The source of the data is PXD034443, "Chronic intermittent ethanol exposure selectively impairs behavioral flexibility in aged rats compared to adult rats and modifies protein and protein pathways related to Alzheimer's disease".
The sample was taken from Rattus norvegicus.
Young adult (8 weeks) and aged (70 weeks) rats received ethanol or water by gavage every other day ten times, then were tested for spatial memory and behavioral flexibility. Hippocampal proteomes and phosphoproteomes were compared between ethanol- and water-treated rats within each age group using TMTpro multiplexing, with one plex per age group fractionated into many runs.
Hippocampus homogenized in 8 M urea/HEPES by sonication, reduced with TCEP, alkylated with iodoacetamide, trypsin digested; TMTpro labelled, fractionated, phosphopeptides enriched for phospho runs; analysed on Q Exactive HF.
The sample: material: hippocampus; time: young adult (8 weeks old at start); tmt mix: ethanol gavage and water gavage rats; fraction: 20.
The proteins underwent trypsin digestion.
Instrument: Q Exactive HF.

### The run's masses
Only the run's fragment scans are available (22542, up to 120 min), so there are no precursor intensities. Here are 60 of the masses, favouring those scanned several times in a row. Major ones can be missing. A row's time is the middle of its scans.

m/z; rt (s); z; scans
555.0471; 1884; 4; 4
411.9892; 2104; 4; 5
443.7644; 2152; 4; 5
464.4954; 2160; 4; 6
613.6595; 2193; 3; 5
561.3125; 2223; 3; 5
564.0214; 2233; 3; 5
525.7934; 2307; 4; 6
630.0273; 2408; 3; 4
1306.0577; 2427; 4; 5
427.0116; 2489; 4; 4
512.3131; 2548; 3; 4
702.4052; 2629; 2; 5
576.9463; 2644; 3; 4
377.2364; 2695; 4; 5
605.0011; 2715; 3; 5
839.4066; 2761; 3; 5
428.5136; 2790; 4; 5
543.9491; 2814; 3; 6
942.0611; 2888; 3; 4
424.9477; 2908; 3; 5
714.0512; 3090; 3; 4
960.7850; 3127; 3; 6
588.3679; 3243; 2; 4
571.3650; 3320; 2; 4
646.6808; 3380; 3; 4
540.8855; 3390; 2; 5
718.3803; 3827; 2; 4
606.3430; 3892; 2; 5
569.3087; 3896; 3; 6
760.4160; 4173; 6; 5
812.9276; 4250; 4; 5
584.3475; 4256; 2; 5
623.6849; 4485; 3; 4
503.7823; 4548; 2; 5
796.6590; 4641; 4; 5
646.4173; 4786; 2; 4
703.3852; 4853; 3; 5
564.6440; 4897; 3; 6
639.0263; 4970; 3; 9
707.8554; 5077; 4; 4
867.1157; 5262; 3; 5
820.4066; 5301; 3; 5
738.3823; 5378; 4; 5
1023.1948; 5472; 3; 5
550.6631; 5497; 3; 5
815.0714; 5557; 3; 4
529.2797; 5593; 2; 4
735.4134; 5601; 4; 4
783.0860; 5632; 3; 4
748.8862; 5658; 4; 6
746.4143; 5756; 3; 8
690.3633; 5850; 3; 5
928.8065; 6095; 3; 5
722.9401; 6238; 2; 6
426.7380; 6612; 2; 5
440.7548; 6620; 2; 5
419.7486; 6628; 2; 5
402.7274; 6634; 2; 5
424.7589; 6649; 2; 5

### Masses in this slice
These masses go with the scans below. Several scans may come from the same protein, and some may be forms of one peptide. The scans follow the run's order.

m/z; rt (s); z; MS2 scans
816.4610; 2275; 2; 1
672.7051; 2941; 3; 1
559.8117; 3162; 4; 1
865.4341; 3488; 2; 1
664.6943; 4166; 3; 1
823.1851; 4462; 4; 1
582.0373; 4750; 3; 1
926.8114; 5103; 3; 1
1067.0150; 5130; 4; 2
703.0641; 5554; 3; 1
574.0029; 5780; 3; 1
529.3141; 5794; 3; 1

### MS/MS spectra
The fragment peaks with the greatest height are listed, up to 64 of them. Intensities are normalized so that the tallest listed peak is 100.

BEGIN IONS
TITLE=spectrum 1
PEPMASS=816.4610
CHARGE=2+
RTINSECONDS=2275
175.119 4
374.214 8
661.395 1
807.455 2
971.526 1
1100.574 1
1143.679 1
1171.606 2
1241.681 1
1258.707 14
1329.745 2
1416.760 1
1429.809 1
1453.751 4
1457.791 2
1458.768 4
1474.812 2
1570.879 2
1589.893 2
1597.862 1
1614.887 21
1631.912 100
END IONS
First choice: [TMTpro]-RAEQLLQDAQR, high
Protein: Laminin subunit beta-2 (Lamb2, P15800)
Ions assigned:
175.119 → y1
374.214 → y3
971.526 → y8
1100.574 → y9
1171.606 → y10
661.395 → b3
1143.679 → b7
1258.707 → b8
1329.745 → b9
1457.791 → b10
1241.681 → b8-NH3
1429.809 → a10
807.455 → parent-H2O 2+
1631.912 → parent

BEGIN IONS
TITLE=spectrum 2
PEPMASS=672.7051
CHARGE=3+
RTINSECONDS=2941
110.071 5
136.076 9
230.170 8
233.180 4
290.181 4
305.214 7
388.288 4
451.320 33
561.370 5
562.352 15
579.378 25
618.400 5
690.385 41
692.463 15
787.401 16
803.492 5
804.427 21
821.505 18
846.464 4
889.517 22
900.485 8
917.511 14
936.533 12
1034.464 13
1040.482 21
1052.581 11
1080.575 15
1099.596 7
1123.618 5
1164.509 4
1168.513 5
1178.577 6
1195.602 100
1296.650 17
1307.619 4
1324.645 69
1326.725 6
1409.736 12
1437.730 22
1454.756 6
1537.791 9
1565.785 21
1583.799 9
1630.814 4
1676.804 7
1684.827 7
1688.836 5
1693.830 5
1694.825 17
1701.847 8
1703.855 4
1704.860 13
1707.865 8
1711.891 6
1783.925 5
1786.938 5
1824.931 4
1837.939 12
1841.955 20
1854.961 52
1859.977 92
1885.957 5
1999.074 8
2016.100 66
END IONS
First choice: [TMTpro]-RNDNIYDELQK[TMTpro], high
Protein: Bis(5'-adenosyl)-triphosphatase (Fhit, Q9JIX3)
Ions assigned:
451.320 → y1
579.378 → y2
692.463 → y3
821.505 → y4
936.533 → y5
1099.596 → y6
1326.725 → y8
690.385 → b3
804.427 → b4
917.511 → b5
1080.575 → b6
1195.602 → b7
1324.645 → b8
1437.730 → b9
1565.785 → b10
561.370 → y2-H2O
562.352 → y2-NH3
803.492 → y4-H2O
1537.791 → y10-H2O
787.401 → b4-NH3
900.485 → b5-NH3
1178.577 → b7-NH3
1307.619 → b8-NH3
889.517 → a5
1052.581 → a6
1296.650 → a8
1409.736 → a9
2016.100 → parent
136.076 → imm. Y
305.214 → tag ion

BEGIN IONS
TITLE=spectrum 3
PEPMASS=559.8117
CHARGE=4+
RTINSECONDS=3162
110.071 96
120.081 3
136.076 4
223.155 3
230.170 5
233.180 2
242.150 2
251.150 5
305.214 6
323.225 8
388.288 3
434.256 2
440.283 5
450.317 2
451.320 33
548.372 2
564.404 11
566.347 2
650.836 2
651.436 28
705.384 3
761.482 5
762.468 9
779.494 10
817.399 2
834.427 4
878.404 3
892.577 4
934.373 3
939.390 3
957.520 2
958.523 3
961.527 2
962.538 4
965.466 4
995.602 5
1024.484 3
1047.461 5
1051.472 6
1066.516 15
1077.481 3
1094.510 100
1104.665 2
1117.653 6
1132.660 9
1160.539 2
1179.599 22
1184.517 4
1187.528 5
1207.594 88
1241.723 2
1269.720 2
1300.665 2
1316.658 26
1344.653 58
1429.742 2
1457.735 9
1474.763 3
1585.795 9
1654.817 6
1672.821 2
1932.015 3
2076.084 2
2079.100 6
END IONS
First choice: [TMTpro]-ERDEMEIHLQSLK[TMTpro], high
Protein: Golgin A3 (Golga3, D3ZLD5)
Ions assigned:
451.320 → y1
564.404 → y2
651.436 → y3
779.494 → y4
892.577 → y5
434.256 → b1
705.384 → b3
834.427 → b4
965.466 → b5
1094.510 → b6
1207.594 → b7
1344.653 → b8
1457.735 → b9
1585.795 → b10
1672.821 → b11
761.482 → y4-H2O
762.468 → y4-NH3
817.399 → b4-NH3
1077.481 → b6-NH3
1654.817 → b11-H2O
1066.516 → a6
1179.599 → a7
1316.658 → a8
1429.742 → a9
223.155 → internal IH-CO
242.150 → internal LQ
251.150 → internal IH
110.071 → imm. H
305.214 → tag ion

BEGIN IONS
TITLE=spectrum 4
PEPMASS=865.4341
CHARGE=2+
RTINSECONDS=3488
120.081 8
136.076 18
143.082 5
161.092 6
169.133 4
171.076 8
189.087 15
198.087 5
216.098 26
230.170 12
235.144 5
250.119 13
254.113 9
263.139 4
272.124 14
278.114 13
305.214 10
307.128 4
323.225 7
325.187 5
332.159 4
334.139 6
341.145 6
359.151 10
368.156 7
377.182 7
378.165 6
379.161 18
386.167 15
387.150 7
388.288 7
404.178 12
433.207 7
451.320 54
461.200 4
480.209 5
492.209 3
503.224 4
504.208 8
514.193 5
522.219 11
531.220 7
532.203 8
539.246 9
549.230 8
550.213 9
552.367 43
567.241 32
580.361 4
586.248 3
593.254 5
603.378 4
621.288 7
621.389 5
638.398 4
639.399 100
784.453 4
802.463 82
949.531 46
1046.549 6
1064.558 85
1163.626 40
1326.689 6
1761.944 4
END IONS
First choice: STTNYVDFYSTK[TMTpro], high
Protein: Plakophilin 4 (Pkp4, F1M2K6)
Ions assigned:
451.320 → y1
552.367 → y2
639.399 → y3
802.463 → y4
949.531 → y5
1064.558 → y6
1163.626 → y7
1326.689 → y8
189.087 → b2
404.178 → b4
567.241 → b5
621.389 → y3-H2O
784.453 → y4-H2O
1046.549 → y6-H2O
171.076 → b2-H2O
272.124 → b3-H2O
386.167 → b4-H2O
387.150 → b4-NH3
549.230 → b5-H2O
550.213 → b5-NH3
161.092 → a2
539.246 → a5
198.087 → internal TN-H2O
216.098 → internal TN
235.144 → internal YV-CO
250.119 → internal NY-CO
263.139 → internal YV
278.114 → internal NY
377.182 → internal NYV
378.165 → internal YVD
379.161 → internal TNY
480.209 → internal TTNY
492.209 → internal NYVD
120.081 → imm. F
136.076 → imm. Y
305.214 → tag ion

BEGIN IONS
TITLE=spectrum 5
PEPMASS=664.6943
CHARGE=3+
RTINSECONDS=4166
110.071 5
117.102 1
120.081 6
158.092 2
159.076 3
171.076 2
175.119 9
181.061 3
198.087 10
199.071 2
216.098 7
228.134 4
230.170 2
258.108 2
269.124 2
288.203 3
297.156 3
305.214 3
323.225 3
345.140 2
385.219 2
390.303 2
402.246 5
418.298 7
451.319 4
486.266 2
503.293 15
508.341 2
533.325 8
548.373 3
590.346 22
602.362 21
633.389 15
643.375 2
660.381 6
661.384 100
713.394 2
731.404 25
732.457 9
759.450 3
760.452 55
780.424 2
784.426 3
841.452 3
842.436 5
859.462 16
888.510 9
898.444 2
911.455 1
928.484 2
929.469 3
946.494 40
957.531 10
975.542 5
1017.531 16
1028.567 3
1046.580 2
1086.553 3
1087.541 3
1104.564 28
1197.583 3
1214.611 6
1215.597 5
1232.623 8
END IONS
First choice: [TMTpro]-IDGAVQSASQEVTNLR, high
Protein: Kazrin (Kazn, Q5FWS6)
Ions assigned:
175.119 → y1
288.203 → y2
402.246 → y3
503.293 → y4
602.362 → y5
731.404 → y6
859.462 → y7
946.494 → y8
1017.531 → y9
1104.564 → y10
1232.623 → y11
418.298 → b1
533.325 → b2
590.346 → b3
661.384 → b4
760.452 → b5
888.510 → b6
975.542 → b7
1046.580 → b8
158.092 → y1-NH3
385.219 → y3-NH3
486.266 → y4-NH3
713.394 → y6-H2O
841.452 → y7-H2O
842.436 → y7-NH3
928.484 → y8-H2O
929.469 → y8-NH3
1086.553 → y10-H2O
1087.541 → y10-NH3
1214.611 → y11-H2O
1215.597 → y11-NH3
643.375 → b4-H2O
957.531 → b7-H2O
1028.567 → b8-H2O
390.303 → a1
633.389 → a4
732.457 → a5
159.076 → internal SA
198.087 → internal QS-H2O
216.098 → internal QS
228.134 → internal VQ
258.108 → internal QE
345.140 → internal SQE
305.214 → tag ion

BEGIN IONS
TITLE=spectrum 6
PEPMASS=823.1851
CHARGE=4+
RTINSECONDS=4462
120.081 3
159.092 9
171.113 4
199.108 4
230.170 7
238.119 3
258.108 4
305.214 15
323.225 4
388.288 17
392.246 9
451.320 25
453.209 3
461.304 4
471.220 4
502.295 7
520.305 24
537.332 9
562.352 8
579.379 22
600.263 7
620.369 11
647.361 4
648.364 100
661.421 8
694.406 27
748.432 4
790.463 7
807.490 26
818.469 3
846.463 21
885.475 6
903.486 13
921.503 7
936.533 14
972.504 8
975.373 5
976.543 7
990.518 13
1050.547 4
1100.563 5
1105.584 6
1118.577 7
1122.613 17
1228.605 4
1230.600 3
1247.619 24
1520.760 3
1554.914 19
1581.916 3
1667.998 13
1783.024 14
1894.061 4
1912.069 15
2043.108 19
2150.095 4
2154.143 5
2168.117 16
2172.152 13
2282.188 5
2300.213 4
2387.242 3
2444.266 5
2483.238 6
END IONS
First choice: [TMTpro]-SQQPTGSQEMEDLK[TMTpro]WELDQK[TMTpro], high
Protein: Golgin A3 (Golga3, D3ZLD5)
Ions assigned:
451.320 → y1
579.379 → y2
694.406 → y3
807.490 → y4
936.533 → y5
1122.613 → y6
1554.914 → y7
1667.998 → y8
1783.024 → y9
1912.069 → y10
2043.108 → y11
2172.152 → y12
2300.213 → y13
2387.242 → y14
2444.266 → y15
392.246 → b1
520.305 → b2
648.364 → b3
846.463 → b5
903.486 → b6
990.518 → b7
1118.577 → b8
1247.619 → b9
2168.117 → b14
2483.238 → b16
562.352 → y2-NH3
790.463 → y4-NH3
1105.584 → y6-NH3
1894.061 → y10-H2O
2154.143 → y12-H2O
2282.188 → y13-H2O
502.295 → b2-H2O
885.475 → b6-H2O
972.504 → b7-H2O
1100.563 → b8-H2O
1230.600 → b9-NH3
2150.095 → b14-H2O
620.369 → a3
818.469 → a5
171.113 → internal PT-CO
199.108 → internal PT
258.108 → internal QE
471.220 → internal PTGSQ
600.263 → internal PTGSQE
661.421 → internal DLK[TMTpro]
748.432 → internal K[TMTpro]WE
159.092 → imm. W
305.214 → tag ion

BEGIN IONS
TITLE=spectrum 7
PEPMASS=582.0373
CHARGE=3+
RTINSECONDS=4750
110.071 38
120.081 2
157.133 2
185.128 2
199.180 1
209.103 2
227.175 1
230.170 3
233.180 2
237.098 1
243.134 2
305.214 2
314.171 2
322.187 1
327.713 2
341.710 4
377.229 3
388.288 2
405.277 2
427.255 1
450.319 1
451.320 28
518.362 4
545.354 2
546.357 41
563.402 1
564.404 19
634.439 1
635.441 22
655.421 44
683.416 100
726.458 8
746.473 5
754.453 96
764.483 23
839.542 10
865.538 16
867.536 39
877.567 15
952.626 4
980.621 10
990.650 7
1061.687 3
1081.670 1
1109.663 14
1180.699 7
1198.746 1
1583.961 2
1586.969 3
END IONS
First choice: [TMTpro]-QLHALLEALK[TMTpro], high
Protein: Laminin subunit beta-2 (Lamb2, P15800)
Ions assigned:
451.320 → y1
564.404 → y2
635.441 → y3
764.483 → y4
877.567 → y5
990.650 → y6
1061.687 → y7
1198.746 → y8
546.357 → b2
683.416 → b3
754.453 → b4
867.536 → b5
980.621 → b6
1109.663 → b7
1180.699 → b8
746.473 → y4-H2O
405.277 → a1
518.362 → a2
655.421 → a3
726.458 → a4
839.542 → a5
952.626 → a6
1081.670 → a7
157.133 → internal AL-CO
185.128 → internal AL
199.180 → internal LL-CO
209.103 → internal HA
227.175 → internal LL
243.134 → internal LE
314.171 → internal LEA
322.187 → internal LHA
427.255 → internal ALLE
110.071 → imm. H
305.214 → tag ion

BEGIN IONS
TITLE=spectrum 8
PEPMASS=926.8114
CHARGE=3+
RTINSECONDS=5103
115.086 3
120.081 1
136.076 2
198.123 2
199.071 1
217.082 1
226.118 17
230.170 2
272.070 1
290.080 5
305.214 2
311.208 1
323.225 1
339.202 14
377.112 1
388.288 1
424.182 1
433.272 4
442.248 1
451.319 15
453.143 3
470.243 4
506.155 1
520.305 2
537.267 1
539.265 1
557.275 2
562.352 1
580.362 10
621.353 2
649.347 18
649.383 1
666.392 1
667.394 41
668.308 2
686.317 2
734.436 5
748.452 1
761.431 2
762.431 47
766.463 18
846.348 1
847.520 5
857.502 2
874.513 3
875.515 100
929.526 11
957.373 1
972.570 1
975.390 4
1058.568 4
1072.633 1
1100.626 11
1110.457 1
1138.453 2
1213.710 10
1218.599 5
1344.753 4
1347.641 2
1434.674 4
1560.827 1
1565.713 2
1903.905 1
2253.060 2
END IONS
First choice: [TMTpro]-QSEIIPQLMSEC[Carbamidomethyl]EYVSEK[TMTpro], high
Protein: Homer protein homolog 2 (Homer2, O88801)
Ions assigned:
451.319 → y1
580.362 → y2
667.394 → y3
766.463 → y4
929.526 → y5
1058.568 → y6
1218.599 → y7
1347.641 → y8
1434.674 → y9
1565.713 → y10
1903.905 → y13
433.272 → b1
520.305 → b2
649.347 → b3
762.431 → b4
875.515 → b5
972.570 → b6
1100.626 → b7
1213.710 → b8
1344.753 → b9
1560.827 → b11
562.352 → y2-H2O
649.383 → y3-H2O
748.452 → y4-H2O
857.502 → b5-H2O
621.353 → a3
734.436 → a4
847.520 → a5
1072.633 → a7
198.123 → internal PQ-CO
199.071 → internal SE-H2O
217.082 → internal SE
226.118 → internal PQ
272.070 → internal EC[Carbamidomethyl]-H2O
290.080 → internal EC[Carbamidomethyl]
339.202 → internal IPQ
377.112 → internal SEC[Carbamidomethyl]
453.143 → internal C[Carbamidomethyl]EY
470.243 → internal PQLM
506.155 → internal SEC[Carbamidomethyl]E
557.275 → internal PQLMS
686.317 → internal PQLMSE
136.076 → imm. Y
305.214 → tag ion

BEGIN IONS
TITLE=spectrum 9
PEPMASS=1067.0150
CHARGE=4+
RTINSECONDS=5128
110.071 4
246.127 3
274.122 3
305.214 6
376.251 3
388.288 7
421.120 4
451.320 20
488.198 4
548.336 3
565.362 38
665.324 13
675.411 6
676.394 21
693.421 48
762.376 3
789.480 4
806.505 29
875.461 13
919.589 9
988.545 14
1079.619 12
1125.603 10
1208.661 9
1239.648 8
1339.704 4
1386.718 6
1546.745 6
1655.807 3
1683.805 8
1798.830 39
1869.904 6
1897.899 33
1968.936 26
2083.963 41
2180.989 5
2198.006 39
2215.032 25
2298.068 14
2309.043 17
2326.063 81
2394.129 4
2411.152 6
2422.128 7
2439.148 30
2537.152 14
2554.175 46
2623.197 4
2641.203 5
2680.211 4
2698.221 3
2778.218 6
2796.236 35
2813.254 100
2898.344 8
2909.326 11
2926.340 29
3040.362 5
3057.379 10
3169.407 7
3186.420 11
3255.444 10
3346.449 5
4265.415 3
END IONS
First choice: [TMTpro]-AC[Carbamidomethyl]EPIIHNFC[Carbamidomethyl]HDVADNQIDSGDLMEC[Carbamidomethyl]LIQNK[TMTpro], high
Protein: Golgi apparatus protein 1 (Glg1, Q62638)
Ions assigned:
451.320 → y1
565.362 → y2
693.421 → y3
806.505 → y4
919.589 → y5
1079.619 → y6
1208.661 → y7
1339.704 → y8
376.251 → b1
665.324 → b3
762.376 → b4
875.461 → b5
988.545 → b6
1125.603 → b7
1239.648 → b8
1386.718 → b9
1546.745 → b10
1683.805 → b11
1798.830 → b12
1897.899 → b13
1968.936 → b14
2083.963 → b15
2198.006 → b16
2326.063 → b17
2439.148 → b18
2554.175 → b19
2641.203 → b20
2698.221 → b21
2813.254 → b22
2926.340 → b23
3057.379 → b24
3186.420 → b25
3346.449 → b26
548.336 → y2-NH3
675.411 → y3-H2O
676.394 → y3-NH3
789.480 → y4-NH3
2180.989 → b16-NH3
2309.043 → b17-NH3
2422.128 → b18-NH3
2537.152 → b19-NH3
2623.197 → b20-H2O
2680.211 → b21-H2O
2796.236 → b22-NH3
2909.326 → b23-NH3
3040.362 → b24-NH3
3169.407 → b25-NH3
1655.807 → a11
1869.904 → a13
2298.068 → a17
2411.152 → a18
2898.344 → a23
246.127 → internal C[Carbamidomethyl]L-CO
274.122 → internal C[Carbamidomethyl]L
421.120 → internal MEC[Carbamidomethyl]
110.071 → imm. H
305.214 → tag ion

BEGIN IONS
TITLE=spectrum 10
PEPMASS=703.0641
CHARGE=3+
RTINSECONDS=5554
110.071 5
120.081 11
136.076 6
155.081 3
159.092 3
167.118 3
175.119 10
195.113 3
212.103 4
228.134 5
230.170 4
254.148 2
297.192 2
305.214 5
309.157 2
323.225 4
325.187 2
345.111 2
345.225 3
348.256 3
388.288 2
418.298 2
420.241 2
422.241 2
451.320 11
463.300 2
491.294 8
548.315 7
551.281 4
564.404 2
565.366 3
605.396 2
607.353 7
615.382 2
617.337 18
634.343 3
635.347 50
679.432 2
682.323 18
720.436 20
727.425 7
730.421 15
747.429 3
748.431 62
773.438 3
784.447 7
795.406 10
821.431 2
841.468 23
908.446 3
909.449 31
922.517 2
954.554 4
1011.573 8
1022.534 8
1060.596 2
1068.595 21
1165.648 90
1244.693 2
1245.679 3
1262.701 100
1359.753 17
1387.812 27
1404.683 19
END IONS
First choice: [TMTpro]-WGSLPPPGGLGGPWVAVR, high
Protein: Probable N-acetyltransferase 14 (Nat14, A6KNQ5)
Ions assigned:
175.119 → y1
345.225 → y3
727.425 → y6
784.447 → y7
841.468 → y8
954.554 → y9
1011.573 → y10
1068.595 → y11
1165.648 → y12
1262.701 → y13
1359.753 → y14
491.294 → b1
548.315 → b2
635.347 → b3
748.431 → b4
1245.679 → y13-NH3
617.337 → b3-H2O
730.421 → b4-H2O
463.300 → a1
607.353 → a3
720.436 → a4
155.081 → internal PG
167.118 → internal PP-CO
195.113 → internal PP
212.103 → internal PGG
228.134 → internal GGL
309.157 → internal PPGG
325.187 → internal PGGL
422.241 → internal PPGGL
159.092 → imm. W
305.214 → tag ion

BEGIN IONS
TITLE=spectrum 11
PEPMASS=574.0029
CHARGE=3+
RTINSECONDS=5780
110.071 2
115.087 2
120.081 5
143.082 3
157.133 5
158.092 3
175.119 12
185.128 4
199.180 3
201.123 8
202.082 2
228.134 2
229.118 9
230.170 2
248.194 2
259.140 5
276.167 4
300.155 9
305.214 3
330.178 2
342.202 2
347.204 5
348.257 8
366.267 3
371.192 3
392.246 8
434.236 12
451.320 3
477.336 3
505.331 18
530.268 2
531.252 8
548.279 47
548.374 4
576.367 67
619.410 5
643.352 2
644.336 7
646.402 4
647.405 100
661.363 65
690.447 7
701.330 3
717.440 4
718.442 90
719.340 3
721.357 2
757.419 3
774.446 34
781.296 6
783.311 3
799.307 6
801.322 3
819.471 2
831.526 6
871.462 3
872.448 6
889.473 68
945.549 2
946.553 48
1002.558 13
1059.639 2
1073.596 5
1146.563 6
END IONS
First choice: [TMTpro]-SLAAALDILNSATR, high
Protein: F-box only protein 30 (Fbxo30, Q5XI67)
Ions assigned:
175.119 → y1
276.167 → y2
347.204 → y3
434.236 → y4
548.279 → y5
661.363 → y6
774.446 → y7
889.473 → y8
1002.558 → y9
1073.596 → y10
392.246 → b1
505.331 → b2
576.367 → b3
647.405 → b4
718.442 → b5
831.526 → b6
946.553 → b7
1059.639 → b8
158.092 → y1-NH3
259.140 → y2-NH3
330.178 → y3-NH3
530.268 → y5-H2O
531.252 → y5-NH3
643.352 → y6-H2O
644.336 → y6-NH3
757.419 → y7-NH3
871.462 → y8-H2O
872.448 → y8-NH3
477.336 → a2
548.374 → a3
619.410 → a4
690.447 → a5
115.087 → internal AA-CO
143.082 → internal AA
157.133 → internal LA-CO
185.128 → internal LA
201.123 → internal LD-CO
202.082 → internal NS
228.134 → internal LN
229.118 → internal LD
300.155 → internal ALD
342.202 → internal LDI
371.192 → internal AALD
305.214 → tag ion

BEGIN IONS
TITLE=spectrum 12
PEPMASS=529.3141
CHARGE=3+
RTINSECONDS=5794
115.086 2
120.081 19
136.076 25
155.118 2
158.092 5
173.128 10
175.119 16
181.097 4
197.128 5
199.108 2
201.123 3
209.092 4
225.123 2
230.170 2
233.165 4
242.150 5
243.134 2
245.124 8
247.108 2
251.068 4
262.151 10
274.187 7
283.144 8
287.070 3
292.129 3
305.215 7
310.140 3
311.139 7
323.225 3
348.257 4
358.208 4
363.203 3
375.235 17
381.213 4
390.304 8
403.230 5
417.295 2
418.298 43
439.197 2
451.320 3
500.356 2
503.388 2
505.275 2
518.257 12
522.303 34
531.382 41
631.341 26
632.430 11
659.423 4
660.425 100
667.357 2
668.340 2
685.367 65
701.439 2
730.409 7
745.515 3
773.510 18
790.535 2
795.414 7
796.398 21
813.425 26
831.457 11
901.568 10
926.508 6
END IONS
First choice: [TMTpro]-LLELQYFISR, high
Protein: Golgi apparatus protein 1 (Glg1, Q62638)
Ions assigned:
175.119 → y1
262.151 → y2
375.235 → y3
522.303 → y4
685.367 → y5
813.425 → y6
926.508 → y7
418.298 → b1
531.382 → b2
660.425 → b3
773.510 → b4
901.568 → b5
158.092 → y1-NH3
245.124 → y2-NH3
358.208 → y3-NH3
505.275 → y4-NH3
667.357 → y5-H2O
668.340 → y5-NH3
795.414 → y6-H2O
796.398 → y6-NH3
390.304 → a1
503.388 → a2
632.430 → a3
745.515 → a4
173.128 → internal IS-CO
201.123 → internal IS
225.123 → internal LE-H2O
242.150 → internal LQ
243.134 → internal LE
283.144 → internal YF-CO
292.129 → internal QY
311.139 → internal YF
439.197 → internal QYF
120.081 → imm. F
136.076 → imm. Y
305.215 → tag ion

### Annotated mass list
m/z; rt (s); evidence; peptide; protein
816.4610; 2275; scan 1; [TMTpro]-RAEQLLQDAQR; Lamb2
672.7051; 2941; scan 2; [TMTpro]-RNDNIYDELQK[TMTpro]; Fhit
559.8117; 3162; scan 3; [TMTpro]-ERDEMEIHLQSLK[TMTpro]; Golga3
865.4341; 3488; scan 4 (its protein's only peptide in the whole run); STTNYVDFYSTK[TMTpro]; Pkp4 (rests on one peptide)
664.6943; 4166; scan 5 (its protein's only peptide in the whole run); [TMTpro]-IDGAVQSASQEVTNLR; Kazn (rests on one peptide)
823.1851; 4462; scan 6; [TMTpro]-SQQPTGSQEMEDLK[TMTpro]WELDQK[TMTpro]; Golga3
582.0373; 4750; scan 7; [TMTpro]-QLHALLEALK[TMTpro]; Lamb2
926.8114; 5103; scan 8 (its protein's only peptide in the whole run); [TMTpro]-QSEIIPQLMSEC[Carbamidomethyl]EYVSEK[TMTpro]; Homer2 (rests on one peptide)
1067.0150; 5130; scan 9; [TMTpro]-AC[Carbamidomethyl]EPIIHNFC[Carbamidomethyl]HDVADNQIDSGDLMEC[Carbamidomethyl]LIQNK[TMTpro]; Glg1
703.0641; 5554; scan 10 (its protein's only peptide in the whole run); [TMTpro]-WGSLPPPGGLGGPWVAVR; Nat14 (rests on one peptide)
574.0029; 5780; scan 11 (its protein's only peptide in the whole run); [TMTpro]-SLAAALDILNSATR; Fbxo30 (rests on one peptide)
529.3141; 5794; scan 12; [TMTpro]-LLELQYFISR; Glg1

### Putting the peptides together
- Scans 1 and 7: 2 peptides of Laminin subunit beta-2 (Lamb2, P15800). These scans cover residues 1585-1595 and 1665-1674 of its 1801 residues.
- Scans 3 and 6: 2 peptides of Golgin A3 (Golga3, D3ZLD5). These scans cover residues 924-936 and 1273-1292 of its 1487 residues.
- Scans 9 and 12: 2 peptides of Golgi apparatus protein 1 (Glg1, Q62638). These scans cover residues 538-547 and 687-717 of its 1171 residues.